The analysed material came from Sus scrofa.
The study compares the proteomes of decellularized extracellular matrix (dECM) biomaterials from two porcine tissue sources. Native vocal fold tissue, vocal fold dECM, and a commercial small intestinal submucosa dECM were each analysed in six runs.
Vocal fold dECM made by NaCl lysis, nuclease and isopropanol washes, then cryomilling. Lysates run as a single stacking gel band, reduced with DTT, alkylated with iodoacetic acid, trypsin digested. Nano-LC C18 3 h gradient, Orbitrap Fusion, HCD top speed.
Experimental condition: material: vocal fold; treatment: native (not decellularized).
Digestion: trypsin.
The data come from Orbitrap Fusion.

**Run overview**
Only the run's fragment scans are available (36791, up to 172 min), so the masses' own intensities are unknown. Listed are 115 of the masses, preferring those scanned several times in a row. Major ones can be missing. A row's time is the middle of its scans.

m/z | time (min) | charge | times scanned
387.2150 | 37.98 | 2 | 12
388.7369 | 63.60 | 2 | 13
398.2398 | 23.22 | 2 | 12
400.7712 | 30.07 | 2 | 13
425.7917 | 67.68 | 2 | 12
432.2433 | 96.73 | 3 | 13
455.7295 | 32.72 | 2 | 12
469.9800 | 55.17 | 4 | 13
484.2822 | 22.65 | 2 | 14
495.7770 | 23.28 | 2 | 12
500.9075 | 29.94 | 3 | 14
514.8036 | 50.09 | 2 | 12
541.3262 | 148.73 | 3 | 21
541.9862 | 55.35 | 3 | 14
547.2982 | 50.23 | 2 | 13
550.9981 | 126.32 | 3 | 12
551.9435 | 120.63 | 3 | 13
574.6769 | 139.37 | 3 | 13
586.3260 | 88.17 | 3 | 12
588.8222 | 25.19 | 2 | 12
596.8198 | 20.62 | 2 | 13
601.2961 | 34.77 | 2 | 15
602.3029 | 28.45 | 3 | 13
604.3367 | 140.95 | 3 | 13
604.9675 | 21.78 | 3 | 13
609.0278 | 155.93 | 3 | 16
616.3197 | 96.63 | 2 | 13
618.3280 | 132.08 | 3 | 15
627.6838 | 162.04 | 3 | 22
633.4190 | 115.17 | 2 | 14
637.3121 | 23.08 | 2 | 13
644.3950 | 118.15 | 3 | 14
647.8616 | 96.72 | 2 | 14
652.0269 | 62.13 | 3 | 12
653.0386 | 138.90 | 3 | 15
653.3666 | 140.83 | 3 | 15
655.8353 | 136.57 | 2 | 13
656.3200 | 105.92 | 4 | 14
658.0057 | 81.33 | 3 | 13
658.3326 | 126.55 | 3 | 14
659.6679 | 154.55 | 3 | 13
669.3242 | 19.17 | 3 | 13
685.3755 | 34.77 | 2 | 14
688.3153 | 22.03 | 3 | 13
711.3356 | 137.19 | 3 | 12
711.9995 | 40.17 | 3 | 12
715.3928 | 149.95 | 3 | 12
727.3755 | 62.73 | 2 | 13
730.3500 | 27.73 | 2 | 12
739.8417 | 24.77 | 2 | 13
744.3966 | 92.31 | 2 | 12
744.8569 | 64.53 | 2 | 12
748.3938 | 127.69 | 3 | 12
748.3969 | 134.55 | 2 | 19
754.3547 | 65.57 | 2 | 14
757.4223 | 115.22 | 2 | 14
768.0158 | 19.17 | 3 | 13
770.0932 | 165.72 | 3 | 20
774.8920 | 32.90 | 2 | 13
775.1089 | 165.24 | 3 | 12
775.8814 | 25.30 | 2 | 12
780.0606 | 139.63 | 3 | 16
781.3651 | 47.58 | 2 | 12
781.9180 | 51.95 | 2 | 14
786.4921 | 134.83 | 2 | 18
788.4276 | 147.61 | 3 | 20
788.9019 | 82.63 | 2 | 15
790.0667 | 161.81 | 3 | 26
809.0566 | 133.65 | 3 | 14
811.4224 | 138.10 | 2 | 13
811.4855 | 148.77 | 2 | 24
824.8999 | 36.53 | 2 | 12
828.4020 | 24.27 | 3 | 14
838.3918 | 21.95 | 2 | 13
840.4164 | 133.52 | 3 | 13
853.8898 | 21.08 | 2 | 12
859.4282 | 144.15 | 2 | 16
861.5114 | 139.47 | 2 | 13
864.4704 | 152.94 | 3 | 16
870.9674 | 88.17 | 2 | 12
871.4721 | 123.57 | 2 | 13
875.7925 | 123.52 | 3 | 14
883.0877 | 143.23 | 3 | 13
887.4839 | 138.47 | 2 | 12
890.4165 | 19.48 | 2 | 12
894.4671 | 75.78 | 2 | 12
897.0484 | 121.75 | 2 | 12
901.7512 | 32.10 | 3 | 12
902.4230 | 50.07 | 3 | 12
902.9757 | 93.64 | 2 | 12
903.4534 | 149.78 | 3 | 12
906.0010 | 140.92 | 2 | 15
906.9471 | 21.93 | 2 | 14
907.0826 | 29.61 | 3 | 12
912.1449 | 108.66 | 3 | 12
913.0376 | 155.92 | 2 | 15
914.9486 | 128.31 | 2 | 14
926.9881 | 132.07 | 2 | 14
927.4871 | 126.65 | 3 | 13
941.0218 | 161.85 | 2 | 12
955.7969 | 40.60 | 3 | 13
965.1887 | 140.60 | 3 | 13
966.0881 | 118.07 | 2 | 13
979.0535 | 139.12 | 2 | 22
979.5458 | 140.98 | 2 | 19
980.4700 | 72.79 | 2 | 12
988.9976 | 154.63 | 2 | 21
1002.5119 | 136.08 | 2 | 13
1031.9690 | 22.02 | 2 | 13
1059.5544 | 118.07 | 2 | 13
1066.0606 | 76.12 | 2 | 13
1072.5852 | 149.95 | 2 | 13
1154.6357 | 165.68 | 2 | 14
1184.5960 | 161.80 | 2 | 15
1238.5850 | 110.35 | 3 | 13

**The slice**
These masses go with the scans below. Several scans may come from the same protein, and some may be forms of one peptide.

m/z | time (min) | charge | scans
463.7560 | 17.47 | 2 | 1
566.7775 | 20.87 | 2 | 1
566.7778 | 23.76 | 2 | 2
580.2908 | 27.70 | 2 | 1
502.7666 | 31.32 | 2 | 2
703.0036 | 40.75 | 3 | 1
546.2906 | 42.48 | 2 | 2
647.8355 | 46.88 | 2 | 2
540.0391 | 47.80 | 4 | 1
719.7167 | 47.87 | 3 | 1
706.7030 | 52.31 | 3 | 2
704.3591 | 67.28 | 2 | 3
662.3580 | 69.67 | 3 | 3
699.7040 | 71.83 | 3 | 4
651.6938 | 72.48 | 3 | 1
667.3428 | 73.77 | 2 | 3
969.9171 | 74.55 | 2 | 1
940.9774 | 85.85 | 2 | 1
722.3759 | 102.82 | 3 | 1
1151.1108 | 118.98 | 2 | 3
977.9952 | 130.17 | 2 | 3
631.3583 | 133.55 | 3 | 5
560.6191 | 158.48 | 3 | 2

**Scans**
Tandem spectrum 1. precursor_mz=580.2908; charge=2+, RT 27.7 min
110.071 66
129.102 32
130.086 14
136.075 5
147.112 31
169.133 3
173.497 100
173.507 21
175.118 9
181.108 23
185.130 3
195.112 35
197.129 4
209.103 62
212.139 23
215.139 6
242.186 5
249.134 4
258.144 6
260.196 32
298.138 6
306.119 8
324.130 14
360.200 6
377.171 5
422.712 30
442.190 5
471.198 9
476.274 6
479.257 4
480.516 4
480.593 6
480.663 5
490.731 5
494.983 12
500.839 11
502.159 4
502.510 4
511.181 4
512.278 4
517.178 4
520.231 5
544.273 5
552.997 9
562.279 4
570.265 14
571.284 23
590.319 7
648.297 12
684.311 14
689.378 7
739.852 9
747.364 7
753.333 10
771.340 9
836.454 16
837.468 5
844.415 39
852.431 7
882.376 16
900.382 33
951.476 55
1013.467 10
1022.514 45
Matched peaks:
- y1 +K, 147.11
- y2 +L, 260.20
- y4 +SE, 476.27
- y5 +N, 590.32
- y6 +V, 689.38
- y7 +F, 836.45
- y8 +D, 951.48
- y9 +A, 1022.51
- b2 +HA, 209.10
- b3 +D, 324.13
- b4 +F, 471.20
- b5 +V, 570.27
- b6 +N, 684.31
- b7 +S, 771.34
- b8 +E, 900.38
- b9 +L, 1013.47
- y1-H2O, 129.10
- y1-NH3, 130.09
- y2-H2O, 242.19
- b3-H2O, 306.12
- b7-H2O, 753.33
- b7-H2O^2+, 377.17
- b8-H2O, 882.38
- a2, 181.11
- p-H2O^2+, 571.28
- imm(H), 110.07
Top candidate: HADFVNSELK, high
From: Nebulin isoform 3 (A0A481BBQ7)

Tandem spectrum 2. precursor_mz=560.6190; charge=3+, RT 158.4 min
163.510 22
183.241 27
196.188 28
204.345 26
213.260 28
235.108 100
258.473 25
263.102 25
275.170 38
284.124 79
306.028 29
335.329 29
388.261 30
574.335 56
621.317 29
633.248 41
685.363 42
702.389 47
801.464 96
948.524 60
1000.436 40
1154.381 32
Matched peaks: no assignments
Top candidate: no confident match

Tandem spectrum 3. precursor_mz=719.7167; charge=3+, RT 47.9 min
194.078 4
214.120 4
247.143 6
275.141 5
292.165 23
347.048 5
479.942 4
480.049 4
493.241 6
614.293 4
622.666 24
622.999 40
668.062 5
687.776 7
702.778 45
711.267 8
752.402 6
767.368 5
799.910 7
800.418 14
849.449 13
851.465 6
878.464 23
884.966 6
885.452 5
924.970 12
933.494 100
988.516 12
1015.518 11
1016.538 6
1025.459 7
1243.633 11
Matched peaks:
- y7, 878.46
- y8 +H, 1015.52
- y10 +EV, 1243.63
- y13^2+ +NQI, 799.91
- y14^2+ +V, 849.45
- y15^2+ +A, 884.97
- y16^2+ +P, 933.49
- y16^3+, 622.67
- b2 +YK, 292.17
- y16-NH3^2+, 924.97
- b2-NH3, 275.14
- internal VN, 214.12
- y16^3+ isotope, 623.00
Top candidate: YKPAVNQIEVHPYLTQEK, fairly high
From: Aldo-keto reductase family 1 member B1 (AKR1B1, P80276)

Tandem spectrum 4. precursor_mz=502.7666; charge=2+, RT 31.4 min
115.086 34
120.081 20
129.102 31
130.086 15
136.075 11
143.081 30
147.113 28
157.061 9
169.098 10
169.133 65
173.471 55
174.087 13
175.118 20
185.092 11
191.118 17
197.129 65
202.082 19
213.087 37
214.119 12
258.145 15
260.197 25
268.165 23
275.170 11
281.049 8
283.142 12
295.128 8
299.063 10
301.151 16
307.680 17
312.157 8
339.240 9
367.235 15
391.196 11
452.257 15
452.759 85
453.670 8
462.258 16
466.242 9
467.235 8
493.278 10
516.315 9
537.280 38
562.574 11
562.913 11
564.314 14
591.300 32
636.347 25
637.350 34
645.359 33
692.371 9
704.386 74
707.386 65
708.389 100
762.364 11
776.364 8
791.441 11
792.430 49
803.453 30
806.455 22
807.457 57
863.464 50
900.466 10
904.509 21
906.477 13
Matched peaks:
- y1 +K, 147.11
- y2 +L, 260.20
- y4 +SD, 462.26
- y5 +E, 591.30
- y6 +I, 704.39
- y7 +V, 803.45
- b2 +NS, 202.08
- b3 +V, 301.15
- y1-H2O, 129.10
- y1-NH3, 130.09
- b3-H2O, 283.14
- a2, 174.09
Top candidate: NSVIESDLK, high
From: Nebulin isoform 3 (A0A481BBQ7)
Apparently also in the isolation window: VPVAVAYQR, charge 2, m/z 501.79; its peaks: y1 175.12, b2 197.13, b4 367.24, y3 466.24, y4 537.28, y5 636.35, y6 707.39, y7 806.46

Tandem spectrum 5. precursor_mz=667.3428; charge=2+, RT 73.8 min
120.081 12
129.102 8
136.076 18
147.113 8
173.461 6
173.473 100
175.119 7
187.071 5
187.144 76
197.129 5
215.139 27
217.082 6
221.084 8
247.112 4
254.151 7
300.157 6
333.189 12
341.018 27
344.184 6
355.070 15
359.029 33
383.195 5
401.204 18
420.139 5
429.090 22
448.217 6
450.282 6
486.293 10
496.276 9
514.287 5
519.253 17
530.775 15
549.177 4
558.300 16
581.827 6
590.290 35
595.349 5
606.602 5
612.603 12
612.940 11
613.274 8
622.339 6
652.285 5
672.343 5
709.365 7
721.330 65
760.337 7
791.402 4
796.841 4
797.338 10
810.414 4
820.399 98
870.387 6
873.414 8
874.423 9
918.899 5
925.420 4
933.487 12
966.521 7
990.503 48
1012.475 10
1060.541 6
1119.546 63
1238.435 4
Matched peaks:
- y1 +R, 175.12
- y3 +SA, 333.19
- y4 +D, 448.22
- y5 +A, 519.25
- y6 +A, 590.29
- y7 +M, 721.33
- y8 +V, 820.40
- y9 +I, 933.49
- y10 +G, 990.50
- y11 +E, 1119.55
- b2 +TI, 215.14
- b3 +E, 344.18
- b4 +G, 401.20
- b5 +I, 514.29
- b2-H2O, 197.13
- b4-H2O, 383.20
- b5-H2O, 496.28
- b6-H2O, 595.35
- a2, 187.14
- a5, 486.29
- internal EG, 187.07
- internal IEG, 300.16
Top candidate: TIEGIVMAADSAR, high
From: Sarcalumenin (SRL, F1RK48)

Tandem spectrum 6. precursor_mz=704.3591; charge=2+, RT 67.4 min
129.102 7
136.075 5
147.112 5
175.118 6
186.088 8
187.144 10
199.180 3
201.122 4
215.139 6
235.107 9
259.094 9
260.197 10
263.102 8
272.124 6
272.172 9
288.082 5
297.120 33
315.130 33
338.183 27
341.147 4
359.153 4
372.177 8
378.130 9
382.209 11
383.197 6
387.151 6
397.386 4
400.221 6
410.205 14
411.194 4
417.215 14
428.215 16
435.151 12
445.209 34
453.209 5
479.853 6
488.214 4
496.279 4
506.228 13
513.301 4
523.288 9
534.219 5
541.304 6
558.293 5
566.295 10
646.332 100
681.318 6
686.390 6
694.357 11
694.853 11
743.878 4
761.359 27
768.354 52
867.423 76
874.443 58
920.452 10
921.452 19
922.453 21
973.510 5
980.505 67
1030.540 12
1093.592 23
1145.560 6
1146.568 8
Matched peaks:
- y1 +R, 175.12
- y2 +Y, 338.18
- y3 +D, 453.21
- y4 +I, 566.30
- y5 +D, 681.32
- y6 +S, 768.35
- y7 +V, 867.42
- y8 +L, 980.51
- y9 +I, 1093.59
- b3 +EGQ, 315.13
- b4 +I, 428.22
- b5 +L, 541.30
- b3-H2O, 297.12
- b4-H2O, 410.21
- b5-H2O, 523.29
- a4, 400.22
- a5, 513.30
- internal GQ, 186.09
- imm(Y), 136.08
Top candidate: EGQILVSDIDYR, high
From: Nebulin isoform 3 (A0A481BBQ7)
Apparently also in the isolation window: FDDGVLDPNYPR, charge 2, m/z 704.33; its peaks: b2 263.10, y2 272.17, b3 378.13, b4 435.15, b5 534.22, y5 646.33, y6 761.36, y7 874.44, y8 973.51, y9 1030.54, y10 1145.56

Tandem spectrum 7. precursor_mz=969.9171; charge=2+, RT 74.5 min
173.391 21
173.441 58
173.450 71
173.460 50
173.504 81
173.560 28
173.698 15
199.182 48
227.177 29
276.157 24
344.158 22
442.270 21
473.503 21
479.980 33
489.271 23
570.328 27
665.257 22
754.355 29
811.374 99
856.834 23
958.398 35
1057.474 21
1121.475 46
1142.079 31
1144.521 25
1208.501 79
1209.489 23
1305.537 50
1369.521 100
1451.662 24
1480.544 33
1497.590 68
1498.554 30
Matched peaks:
- y2 +EK, 276.16
- y6, 754.36
- y7 +G, 811.37
- y8 +M(ox), 958.40
- y9 +Y, 1121.48
- y10 +S, 1208.50
- y11 +C(cm), 1369.52
- y12 +Q, 1497.59
- y14^2+ +SQ, 856.83
- b2 +LL, 227.18
- b4 +SQ, 442.27
- b5 +Q, 570.33
- y9-CH4SO, 1057.47
- y12-NH3, 1480.54
- a2, 199.18
- internal SQQ, 344.16
Top candidate: LLSQQC(cm)SYM(ox)GGC(cm)FLEK, high
From: Sarcalumenin (SRL, F1RK48)

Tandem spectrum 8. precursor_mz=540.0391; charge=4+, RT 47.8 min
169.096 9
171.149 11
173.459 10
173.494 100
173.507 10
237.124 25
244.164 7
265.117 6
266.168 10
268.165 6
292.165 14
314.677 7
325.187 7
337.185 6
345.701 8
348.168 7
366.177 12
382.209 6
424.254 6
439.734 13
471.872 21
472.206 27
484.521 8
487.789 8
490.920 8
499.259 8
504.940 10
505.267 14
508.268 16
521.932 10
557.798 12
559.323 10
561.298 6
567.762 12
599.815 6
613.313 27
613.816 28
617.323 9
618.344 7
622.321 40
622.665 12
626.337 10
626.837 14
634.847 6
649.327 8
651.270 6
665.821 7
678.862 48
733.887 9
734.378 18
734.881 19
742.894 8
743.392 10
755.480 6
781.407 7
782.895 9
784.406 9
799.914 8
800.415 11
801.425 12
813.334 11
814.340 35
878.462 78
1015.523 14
Same neutral mass as scan 3, in a different charge state and at about the same time. The peaks in common include that scan's b2, y7, y8, y13^2+ and y16^3+.
Matched peaks:
- y4, 505.27
- y5 +L, 618.34
- y6 +Y, 781.41
- y7 +P, 878.46
- y7^2+, 439.73
- y8 +H, 1015.52
- y8^2+, 508.27
- y9^2+ +V, 557.80
- y10^2+ +E, 622.32
- y11^2+ +I, 678.86
- y12^2+ +Q, 742.89
- y13^2+ +N, 799.91
- y16^3+ +PAV, 622.67
- b2 +YK, 292.17
- b5 +PAV, 559.32
- b6^2+ +N, 337.19
- b7 +Q, 801.43
- y6-H2O^2+, 382.21
- y8-H2O^2+, 499.26
- y10-H2O^2+, 613.31
- y12-H2O^2+, 733.89
- y12-NH3^2+, 734.38
- b7-NH3, 784.41
- internal PA, 169.10
- internal PAV, 268.17
- internal EVH-H2O, 348.17
- internal EVH, 366.18
- y10-H2O^2+ isotope, 613.82
- y12-NH3^2+ isotope, 734.88
- y12^2+ isotope, 743.39
- y13^2+ isotope, 800.42
Top candidate: YKPAVNQIEVHPYLTQEK, high
From: Aldo-keto reductase family 1 member B1 (AKR1B1, P80276)

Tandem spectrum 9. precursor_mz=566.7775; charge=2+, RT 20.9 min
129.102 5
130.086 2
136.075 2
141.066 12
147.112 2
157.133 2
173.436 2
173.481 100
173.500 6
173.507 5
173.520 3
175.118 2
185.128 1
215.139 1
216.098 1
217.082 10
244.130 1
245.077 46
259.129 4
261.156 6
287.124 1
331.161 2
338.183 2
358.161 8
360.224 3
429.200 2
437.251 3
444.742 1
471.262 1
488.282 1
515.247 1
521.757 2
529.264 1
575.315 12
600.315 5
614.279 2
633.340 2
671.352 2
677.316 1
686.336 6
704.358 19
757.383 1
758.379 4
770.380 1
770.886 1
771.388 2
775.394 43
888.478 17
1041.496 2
Matched peaks:
- y1 +K, 147.11
- y3 +GG, 261.16
- b6, 757.38
- y1-H2O, 129.10
- y1-NH3, 130.09
- y3-NH3, 244.13
Top candidate: AELQK(cm)EDGGK, very low
From: Calponin-homology (CH) domain-containing protein (A0A8D0MQ24), if the peptide is right

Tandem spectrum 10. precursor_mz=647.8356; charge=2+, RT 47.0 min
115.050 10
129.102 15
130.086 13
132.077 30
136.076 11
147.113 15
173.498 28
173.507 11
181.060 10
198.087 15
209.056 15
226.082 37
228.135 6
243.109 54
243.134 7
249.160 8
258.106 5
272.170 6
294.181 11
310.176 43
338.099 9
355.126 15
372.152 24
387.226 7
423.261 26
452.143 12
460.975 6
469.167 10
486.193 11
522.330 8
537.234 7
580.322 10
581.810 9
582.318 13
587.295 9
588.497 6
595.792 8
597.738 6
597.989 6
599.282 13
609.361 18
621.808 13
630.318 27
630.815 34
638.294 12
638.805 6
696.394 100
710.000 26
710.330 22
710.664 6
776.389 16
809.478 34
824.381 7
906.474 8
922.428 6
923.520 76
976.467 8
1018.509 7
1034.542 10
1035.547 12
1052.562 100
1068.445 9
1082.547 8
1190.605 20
Matched peaks:
- y1 +K, 147.11
- y2 +Y, 310.18
- y3 +L, 423.26
- y4 +V, 522.33
- y5 +S, 609.36
- y6 +S, 696.39
- y7 +I, 809.48
- y8 +N, 923.52
- y9 +E, 1052.56
- b2 +NQ, 243.11
- b3 +E, 372.15
- b4 +N, 486.19
- b5 +I, 599.28
- y1-H2O, 129.10
- y1-NH3, 130.09
- y10-H2O^2+, 581.81
- b2-NH3, 226.08
- b3-NH3, 355.13
- b4-NH3, 469.17
- internal NI, 228.14
- internal QE, 258.11
- internal ISSV, 387.23
- imm(Y), 136.08
Top candidate: NQENISSVLYK, very low; alternatively NQENLSSVLYK, very low; alternatively NQENISSVIYK, very low
Mass alone cannot separate the I and L versions.
From: Nebulin isoform 3 (A0A481BBQ7)

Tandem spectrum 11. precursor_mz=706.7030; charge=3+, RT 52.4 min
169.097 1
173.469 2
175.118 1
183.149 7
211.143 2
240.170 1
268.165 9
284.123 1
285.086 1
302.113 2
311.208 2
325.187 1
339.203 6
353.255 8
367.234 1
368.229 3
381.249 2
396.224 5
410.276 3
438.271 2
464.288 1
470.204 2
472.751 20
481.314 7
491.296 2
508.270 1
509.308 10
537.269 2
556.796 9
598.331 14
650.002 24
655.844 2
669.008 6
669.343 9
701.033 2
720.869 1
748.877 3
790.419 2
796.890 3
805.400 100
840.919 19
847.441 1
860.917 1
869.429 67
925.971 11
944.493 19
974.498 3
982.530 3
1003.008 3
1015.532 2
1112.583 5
Matched peaks:
- y1 +R, 175.12
- y10, 982.53
- y12^2+ +GR, 598.33
- y13^2+ +D, 655.84
- y15^2+ +GE, 748.88
- y16^2+ +P(ox), 805.40
- y17^2+ +A, 840.92
- y18^2+ +G, 869.43
- y19^2+ +L, 925.97
- y20^2+ +P, 974.50
- y20^3+, 650.00
- y21^2+ +G, 1003.01
- y21^3+, 669.01
- b3 +LGP, 268.17
- b4 +L, 381.25
- b5 +G, 438.27
- b6 +A, 509.31
- y16-NH3^2+, 796.89
- y18-NH3^2+, 860.92
- b6-H2O, 491.30
- a3, 240.17
- a4, 353.26
- a5, 410.28
- a6, 481.31
- p-NH3^3+, 701.03
- internal PL-CO, 183.15
- internal PL, 211.14
- internal GPLG, 325.19
- internal PLGA, 339.20
- y21^3+ isotope, 669.34
Top candidate: LGPLGAP(ox)GEDGRP(ox)GPP(ox)GSIGIR, medium
From: Collagen type V alpha 2 chain (COL5A2, A0A8D0XNT6), if the peptide is right

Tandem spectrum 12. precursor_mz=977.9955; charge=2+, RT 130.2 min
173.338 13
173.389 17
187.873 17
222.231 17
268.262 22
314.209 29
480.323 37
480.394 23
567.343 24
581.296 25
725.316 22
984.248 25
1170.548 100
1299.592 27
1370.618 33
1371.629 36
Matched peaks:
- y5, 581.30
- y10, 1170.55
- y11 +E, 1299.59
- y12 +A, 1370.62
- b3 +SLL, 314.21
- b6-H2O, 567.34
- y12 isotope, 1371.63
Top candidate: SLLASLAEPDFVMTDFAK, fairly high
From: Ubiquitin-like modifier-activating enzyme 1 (UBA1, A0A5K1U589)

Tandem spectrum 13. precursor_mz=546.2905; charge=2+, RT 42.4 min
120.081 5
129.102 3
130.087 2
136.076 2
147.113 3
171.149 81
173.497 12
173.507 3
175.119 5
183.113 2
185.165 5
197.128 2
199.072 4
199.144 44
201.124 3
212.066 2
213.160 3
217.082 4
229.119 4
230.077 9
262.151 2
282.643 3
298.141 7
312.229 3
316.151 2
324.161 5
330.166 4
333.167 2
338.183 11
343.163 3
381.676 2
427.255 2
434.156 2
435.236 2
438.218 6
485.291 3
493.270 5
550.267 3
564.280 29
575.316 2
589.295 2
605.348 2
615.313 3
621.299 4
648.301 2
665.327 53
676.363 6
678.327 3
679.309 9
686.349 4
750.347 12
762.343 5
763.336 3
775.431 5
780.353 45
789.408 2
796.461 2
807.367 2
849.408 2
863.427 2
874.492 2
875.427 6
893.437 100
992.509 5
Matched peaks:
- y1 +R, 175.12
- y2 +Y, 338.18
- y4 +PE, 564.28
- y4^2+, 282.64
- y5 +T, 665.33
- y5^2+, 333.17
- y6 +D, 780.35
- y7 +L, 893.44
- y8 +V, 992.51
- b2 +VV, 199.14
- b3 +L, 312.23
- b4 +D, 427.26
- y5-NH3, 648.30
- y5-H2O^2+, 324.16
- y6-H2O, 762.34
- y6-H2O^2+, 381.68
- y7-H2O, 875.43
- y7-H2O^2+, 438.22
- a2, 171.15
- internal VL-CO, 185.17
- internal DT-H2O, 199.07
- internal LD-CO, 201.12
- internal VL, 213.16
- internal DT, 217.08
- internal LD, 229.12
- internal LDT, 330.17
- imm(Y), 136.08
Top candidate: VVLDTPEYR, high
From: Nebulin isoform 3 (A0A481BBQ7)
Apparently also in the isolation window: DNLAEDIM(ox)R, charge 2, m/z 546.75; its peaks: b2 230.08, b3 343.16, y3 435.24, y4 550.27, y5 679.31, y6 750.35, y7 863.43

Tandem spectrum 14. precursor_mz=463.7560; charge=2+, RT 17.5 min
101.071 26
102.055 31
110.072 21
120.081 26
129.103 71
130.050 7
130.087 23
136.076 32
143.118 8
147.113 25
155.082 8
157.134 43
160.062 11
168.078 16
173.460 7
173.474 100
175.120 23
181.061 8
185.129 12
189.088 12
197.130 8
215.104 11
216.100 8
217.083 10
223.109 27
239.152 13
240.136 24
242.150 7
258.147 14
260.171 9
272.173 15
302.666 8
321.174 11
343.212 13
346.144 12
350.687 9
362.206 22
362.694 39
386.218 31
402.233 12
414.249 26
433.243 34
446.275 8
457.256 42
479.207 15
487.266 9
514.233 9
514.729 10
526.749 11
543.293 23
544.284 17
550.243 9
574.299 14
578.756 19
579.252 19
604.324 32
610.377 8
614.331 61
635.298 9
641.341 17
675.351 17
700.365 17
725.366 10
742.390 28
Matched peaks:
- y1 +R, 175.12
- y2 +P, 272.17
- y3 +A, 343.21
- y4 +A, 414.25
- y5 +E, 543.29
- y6 +A, 614.33
- y7 +Q, 742.39
- b2 +AL, 185.13
- y7-NH3, 725.37
- y7-H2O^2+, 362.69
- a2, 157.13
- internal AAP, 240.14
- imm(Q), 101.07
- imm(E), 102.06
Top candidate: ALQAEAAPR, high
From: Sarcalumenin (SRL, F1RK48)

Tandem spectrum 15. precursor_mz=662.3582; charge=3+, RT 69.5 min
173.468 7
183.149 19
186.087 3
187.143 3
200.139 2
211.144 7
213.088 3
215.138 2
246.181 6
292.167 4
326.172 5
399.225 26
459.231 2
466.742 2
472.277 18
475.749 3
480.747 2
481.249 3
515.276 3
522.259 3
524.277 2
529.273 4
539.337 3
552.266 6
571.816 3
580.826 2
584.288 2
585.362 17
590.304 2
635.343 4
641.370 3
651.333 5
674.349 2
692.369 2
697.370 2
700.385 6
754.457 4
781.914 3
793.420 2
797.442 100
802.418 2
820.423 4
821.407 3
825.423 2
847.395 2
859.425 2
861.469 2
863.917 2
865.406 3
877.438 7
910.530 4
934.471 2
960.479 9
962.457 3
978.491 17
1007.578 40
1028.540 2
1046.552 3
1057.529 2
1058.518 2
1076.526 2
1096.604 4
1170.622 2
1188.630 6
Matched peaks:
- y2 +VK, 246.18
- y4 +PE, 472.28
- y5 +L, 585.36
- y6 +D, 700.39
- y7 +P, 797.44
- y7^2+, 399.23
- y8 +I, 910.53
- y9 +P, 1007.58
- b2 +YK, 292.17
- b4 +ET, 522.26
- b5 +I, 635.34
- b6 +G, 692.37
- b7 +Q, 820.42
- b8 +G, 877.44
- b9 +T, 978.49
- b11 +PI, 1188.63
- b6-H2O, 674.35
- b7-H2O, 802.42
- b8-H2O, 859.43
- b9-H2O, 960.48
- b9-H2O^2+, 480.75
- b10-H2O, 1057.53
- b10-NH3, 1058.52
- b10-H2O^2+, 529.27
- b11-H2O, 1170.62
- internal PI-CO, 183.15
- internal GQ, 186.09
- internal TI-CO, 187.14
- internal PI, 211.14
- internal PD, 213.09
- internal TI, 215.14
- internal IPD, 326.17
- internal PDLPE, 552.27
- internal PDLPEV, 651.33
Top candidate: YKETIGQGTPIPDLPEVK, high
From: Nebulin isoform 3 (A0A481BBQ7)

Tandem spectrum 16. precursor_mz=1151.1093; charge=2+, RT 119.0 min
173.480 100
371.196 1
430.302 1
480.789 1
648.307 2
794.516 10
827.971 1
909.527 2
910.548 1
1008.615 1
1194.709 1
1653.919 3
Matched peaks:
- y4, 430.30
- y8, 794.52
- y9 +D, 909.53
- y10 +V, 1008.62
- y12 +SV, 1194.71
- y16, 1653.92
- b4, 371.20
- b6 +NY, 648.31
Top candidate: DALANYPNFTSVVDPPAVVLAK, fairly high
From: Nebulin isoform 3 (A0A481BBQ7)

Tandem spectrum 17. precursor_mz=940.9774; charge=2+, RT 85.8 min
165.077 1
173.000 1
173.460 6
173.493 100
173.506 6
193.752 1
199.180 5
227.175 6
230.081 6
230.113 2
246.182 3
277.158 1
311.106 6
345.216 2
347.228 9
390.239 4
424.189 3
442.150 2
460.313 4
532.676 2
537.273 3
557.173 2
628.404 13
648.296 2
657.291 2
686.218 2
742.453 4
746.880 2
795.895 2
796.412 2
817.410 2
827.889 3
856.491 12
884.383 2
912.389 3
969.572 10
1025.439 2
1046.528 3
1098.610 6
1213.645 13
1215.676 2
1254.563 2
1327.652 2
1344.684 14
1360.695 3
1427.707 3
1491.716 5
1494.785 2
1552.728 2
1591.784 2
Matched peaks:
- y2 +VK, 246.18
- y3 +T, 347.23
- y4 +L, 460.31
- y6 +PA, 628.40
- y7 +N, 742.45
- y8 +N, 856.49
- y9 +I, 969.57
- y10 +E, 1098.61
- y11 +D, 1213.65
- y12 +M, 1344.68
- y13 +M(ox), 1491.72
- y14^2+ +Y, 827.89
- b2 +IL, 227.18
- b3 +Y, 390.24
- b4 +M(ox), 537.27
- b7 +MDE, 912.39
- y12-NH3, 1327.65
- y14-CH4SO^2+, 795.90
- a2, 199.18
- internal LYM(ox), 424.19
- internal YM(ox)M, 442.15
- internal YM(ox)MD, 557.17
Top candidate: ILYM(ox)MDEINNPALTVK, high
From: Cytochrome c oxidase subunit 2 (MT-CO2, P50667)

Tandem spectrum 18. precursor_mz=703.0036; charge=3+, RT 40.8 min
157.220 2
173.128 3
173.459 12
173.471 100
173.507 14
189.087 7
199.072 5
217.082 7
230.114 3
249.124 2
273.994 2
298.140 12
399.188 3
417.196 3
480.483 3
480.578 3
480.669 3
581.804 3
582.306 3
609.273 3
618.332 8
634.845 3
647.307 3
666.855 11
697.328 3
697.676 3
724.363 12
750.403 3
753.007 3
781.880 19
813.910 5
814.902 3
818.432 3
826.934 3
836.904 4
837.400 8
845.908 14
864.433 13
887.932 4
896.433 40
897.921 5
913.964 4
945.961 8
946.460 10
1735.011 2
Matched peaks:
- y10^2+, 581.80
- y12^2+ +GI, 666.86
- y13^2+ +N(deam), 724.36
- y14^2+ +D, 781.88
- y15^2+ +Q, 845.91
- y16^2+ +T, 896.43
- y17^2+ +V, 945.96
- b2 +DT, 217.08
- b4 +VT, 417.20
- y15-CH4SO^2+, 813.91
- y15-H2O^2+, 836.90
- y15-NH3^2+, 837.40
- y16-CH4SO^2+, 864.43
- y16-NH3^2+, 887.93
- y17-CH4SO^2+, 913.96
- b2-H2O, 199.07
- b3-H2O, 298.14
- b4-H2O, 399.19
- a2, 189.09
- p-NH3^3+, 697.33
- internal TQ, 230.11
- y10^2+ isotope, 582.31
- y17^2+ isotope, 946.46
Top candidate: DTVTQDN(deam)GIRPSSLEQM(ox)AK, medium; alternatively DTVTQDN(deam)GIRP(ox)SSLEQMAK, very low
The peaks do not settle the modification site.
From: Trifunctional enzyme subunit beta, mitochondrial (HADHB, A0A8D1ME30)

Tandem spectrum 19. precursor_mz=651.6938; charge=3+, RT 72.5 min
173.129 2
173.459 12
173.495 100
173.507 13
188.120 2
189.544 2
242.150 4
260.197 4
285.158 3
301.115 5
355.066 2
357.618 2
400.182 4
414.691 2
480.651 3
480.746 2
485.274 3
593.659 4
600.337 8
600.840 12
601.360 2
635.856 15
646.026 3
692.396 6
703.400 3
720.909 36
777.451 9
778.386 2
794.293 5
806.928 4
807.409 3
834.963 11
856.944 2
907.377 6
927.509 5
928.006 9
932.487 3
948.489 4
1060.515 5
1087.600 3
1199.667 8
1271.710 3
Matched peaks:
- y2 +LK, 260.20
- y10, 1199.67
- y10^2+, 600.34
- y11^2+ +A, 635.86
- y12^2+ +I, 692.40
- y13^2+ +G, 720.91
- y14^2+ +L, 777.45
- y15^2+ +D, 834.96
- y17^2+ +GQ, 927.51
- b3 +VGQ, 285.16
- b4 +D, 400.18
- p-NH3^3+, 646.03
- internal GIA, 242.15
- internal GQD, 301.12
- y17^2+ isotope, 928.01
Top candidate: VGQDLGIAPTVIRDEELK, fairly high
From: Aminopeptidase like 1 (NPEPL1, A0A8D0MFP7)

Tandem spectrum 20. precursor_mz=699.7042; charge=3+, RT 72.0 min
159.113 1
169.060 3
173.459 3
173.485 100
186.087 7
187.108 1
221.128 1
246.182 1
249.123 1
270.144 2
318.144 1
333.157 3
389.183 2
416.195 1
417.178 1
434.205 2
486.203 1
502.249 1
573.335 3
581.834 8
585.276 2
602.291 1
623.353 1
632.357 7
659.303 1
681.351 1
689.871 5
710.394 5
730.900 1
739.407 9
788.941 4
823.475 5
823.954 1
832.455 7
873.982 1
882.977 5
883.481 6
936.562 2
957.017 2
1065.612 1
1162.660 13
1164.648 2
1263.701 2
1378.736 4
Matched peaks:
- y2 +VK, 246.18
- y5 +AQQ, 573.34
- y6 +H, 710.39
- y7 +I, 823.48
- y8 +I, 936.56
- y9 +E, 1065.61
- y10 +P, 1162.66
- y10^2+, 581.83
- y11 +T, 1263.70
- y11^2+, 632.36
- y12 +D, 1378.74
- y12^2+, 689.87
- y13^2+ +V, 739.41
- y14^2+ +V, 788.94
- y15^2+ +S, 832.46
- y16^2+ +T, 882.98
- b2 +AN, 186.09
- b3 +F, 333.16
- b4 +T, 434.21
- y11-H2O^2+, 623.35
- y12-NH3^2+, 681.35
- y13-NH3^2+, 730.90
- y15-NH3^2+, 823.95
- y16-H2O^2+, 873.98
- b2-NH3, 169.06
- b4-H2O, 416.20
- b4-NH3, 417.18
- b6-H2O, 602.29
- internal SV-CO, 159.11
- internal SV, 187.11
- internal FT-CO, 221.13
- internal FT, 249.12
- y16^2+ isotope, 883.48
Top candidate: ANFTSVVDTPEIIHAQQVK, high
From: Nebulin isoform 3 (A0A481BBQ7)

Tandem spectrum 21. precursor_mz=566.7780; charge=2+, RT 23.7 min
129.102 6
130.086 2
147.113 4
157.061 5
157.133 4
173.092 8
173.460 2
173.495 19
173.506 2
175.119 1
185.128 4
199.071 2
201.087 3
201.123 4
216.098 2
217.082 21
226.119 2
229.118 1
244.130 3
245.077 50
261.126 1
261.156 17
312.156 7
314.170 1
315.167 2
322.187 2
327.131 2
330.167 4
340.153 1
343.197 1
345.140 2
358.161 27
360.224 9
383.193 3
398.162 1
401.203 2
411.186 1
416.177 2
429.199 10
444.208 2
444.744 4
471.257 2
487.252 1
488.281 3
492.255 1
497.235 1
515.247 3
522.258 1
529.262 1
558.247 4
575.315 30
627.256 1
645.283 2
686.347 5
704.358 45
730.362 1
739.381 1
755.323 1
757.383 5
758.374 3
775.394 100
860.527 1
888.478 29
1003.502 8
Matched peaks:
- y1 +K, 147.11
- y3 +GG, 261.16
- b2 +AE, 201.09
- b3 +L, 314.17
- y1-H2O, 129.10
- y1-NH3, 130.09
- y3-NH3, 244.13
- y9-H2O^2+, 522.26
- a2, 173.09
Top candidate: AELQK(cm)EDGGK, very low; alternatively EAVEEADTLR, very low
More than one peptide fits the precursor and some of the fragments.
From: Calponin-homology (CH) domain-containing protein (A0A8D0MQ24), if the peptide is right

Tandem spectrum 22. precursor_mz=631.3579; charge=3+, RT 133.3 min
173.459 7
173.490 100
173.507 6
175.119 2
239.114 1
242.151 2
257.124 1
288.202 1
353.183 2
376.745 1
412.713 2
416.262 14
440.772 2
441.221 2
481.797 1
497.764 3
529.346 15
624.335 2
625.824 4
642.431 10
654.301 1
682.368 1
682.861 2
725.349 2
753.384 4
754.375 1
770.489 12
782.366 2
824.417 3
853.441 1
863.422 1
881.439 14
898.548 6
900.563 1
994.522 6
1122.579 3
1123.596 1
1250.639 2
Matched peaks:
- y1 +R, 175.12
- y2 +L, 288.20
- y4 +GA, 416.26
- y5 +L, 529.35
- y6 +L, 642.43
- y7 +Q, 770.49
- y8 +Q, 898.55
- b7, 624.34
- b8 +E, 753.38
- b9 +A, 824.42
- b10 +G, 881.44
- b11 +L, 994.52
- b12 +Q, 1122.58
- b13 +Q, 1250.64
- b10-H2O, 863.42
- a10, 853.44
- internal LGA, 242.15
Top candidate: VPADLGAEAGLQQLLGALR, high
From: Sepiapterin reductase (SPR, A0A480ZCU6)

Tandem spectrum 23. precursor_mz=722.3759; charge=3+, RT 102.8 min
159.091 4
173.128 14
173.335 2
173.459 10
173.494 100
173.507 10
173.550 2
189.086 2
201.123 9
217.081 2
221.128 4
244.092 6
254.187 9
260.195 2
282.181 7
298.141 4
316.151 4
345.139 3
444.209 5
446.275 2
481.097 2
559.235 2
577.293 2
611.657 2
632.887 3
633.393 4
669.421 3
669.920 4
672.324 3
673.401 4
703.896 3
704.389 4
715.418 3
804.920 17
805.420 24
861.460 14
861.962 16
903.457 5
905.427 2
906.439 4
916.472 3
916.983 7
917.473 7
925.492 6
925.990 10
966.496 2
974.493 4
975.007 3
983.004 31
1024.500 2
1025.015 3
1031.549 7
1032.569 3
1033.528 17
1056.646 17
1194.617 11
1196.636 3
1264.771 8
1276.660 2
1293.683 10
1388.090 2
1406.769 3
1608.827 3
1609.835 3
Matched peaks:
- y2 +LK, 260.20
- y3 +W, 446.28
- y5 +LN, 673.40
- y7 +DD, 903.46
- y8 +K, 1031.55
- y9 +Y, 1194.62
- y10 +V, 1293.68
- y11 +I, 1406.77
- y11^2+, 703.90
- y13 +SD, 1608.83
- y13^2+, 804.92
- y14^2+ +I, 861.46
- y15^2+ +Q, 925.49
- y16^2+ +D, 983.00
- y17^2+ +T, 1033.53
- b2 +VT, 201.12
- b3 +D, 316.15
- b4 +Q, 444.21
- y10-NH3, 1276.66
- y15-NH3^2+, 916.98
- y16-NH3^2+, 974.49
- y17-NH3^2+, 1025.02
- b3-H2O, 298.14
- a2, 173.13
- internal TDQ, 345.14
- imm(W), 159.09
- y13^2+ isotope, 805.42
- y14^2+ isotope, 861.96
- y15^2+ isotope, 925.99
- y13 isotope, 1609.84
Top candidate: VTDQISDIVYKDDLNWLK, high
From: Nebulin isoform 3 (A0A481BBQ7)

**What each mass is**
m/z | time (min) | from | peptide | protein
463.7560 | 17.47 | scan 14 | ALQAEAAPR | SRL
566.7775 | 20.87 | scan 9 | AELQK(cm)EDGGK (only a guess) | Calponin-homology (CH) domain-containing protein (A0A8D0MQ24), if the peptide is right
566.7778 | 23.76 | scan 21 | AELQK(cm)EDGGK (only a guess) | Calponin-homology (CH) domain-containing protein (A0A8D0MQ24), if the peptide is right
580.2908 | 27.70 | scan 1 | HADFVNSELK | Nebulin isoform 3 (A0A481BBQ7)
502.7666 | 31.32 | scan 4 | NSVIESDLK | Nebulin isoform 3 (A0A481BBQ7)
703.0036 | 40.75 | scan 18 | DTVTQDN(deam)GIRPSSLEQM(ox)AK (site uncertain) | HADHB
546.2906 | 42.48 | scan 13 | VVLDTPEYR | Nebulin isoform 3 (A0A481BBQ7)
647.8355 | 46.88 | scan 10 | NQENISSVLYK (I or L uncertain) | Nebulin isoform 3 (A0A481BBQ7)
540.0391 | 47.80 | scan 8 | YKPAVNQIEVHPYLTQEK | AKR1B1
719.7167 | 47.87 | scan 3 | YKPAVNQIEVHPYLTQEK | AKR1B1
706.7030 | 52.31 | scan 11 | LGPLGAP(ox)GEDGRP(ox)GPP(ox)GSIGIR (uncertain) | COL5A2, if the peptide is right
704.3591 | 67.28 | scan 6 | EGQILVSDIDYR | Nebulin isoform 3 (A0A481BBQ7)
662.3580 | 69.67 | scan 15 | YKETIGQGTPIPDLPEVK | Nebulin isoform 3 (A0A481BBQ7)
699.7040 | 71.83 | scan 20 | ANFTSVVDTPEIIHAQQVK | Nebulin isoform 3 (A0A481BBQ7)
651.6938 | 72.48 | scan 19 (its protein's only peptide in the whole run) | VGQDLGIAPTVIRDEELK | NPEPL1 (rests on one peptide)
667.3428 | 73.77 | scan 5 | TIEGIVMAADSAR | SRL
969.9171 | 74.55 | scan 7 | LLSQQC(cm)SYM(ox)GGC(cm)FLEK | SRL
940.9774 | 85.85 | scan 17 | ILYM(ox)MDEINNPALTVK | MT-CO2
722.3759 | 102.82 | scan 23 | VTDQISDIVYKDDLNWLK | Nebulin isoform 3 (A0A481BBQ7)
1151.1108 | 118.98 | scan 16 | DALANYPNFTSVVDPPAVVLAK | Nebulin isoform 3 (A0A481BBQ7)
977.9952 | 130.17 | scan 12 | SLLASLAEPDFVMTDFAK | UBA1
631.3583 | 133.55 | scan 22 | VPADLGAEAGLQQLLGALR | SPR
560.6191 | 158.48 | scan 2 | unassigned | -

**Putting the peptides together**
- Scans 1, 4, 6, 10, 13, 15, 16, 20 and 23: 9 peptides of Nebulin isoform 3 (A0A481BBQ7). These scans cover residues 4284-4295, 4363-4384, 4457-4466, 4807-4824, 5112-5120, 5581-5589, 6031-6049, 6158-6175 and 6335-6345 of its 6704 residues.
- Scans 5, 7 and 14: 3 peptides of Sarcalumenin (SRL, F1RK48). These scans cover residues 54-62, 476-488 and 746-761 of its 804 residues.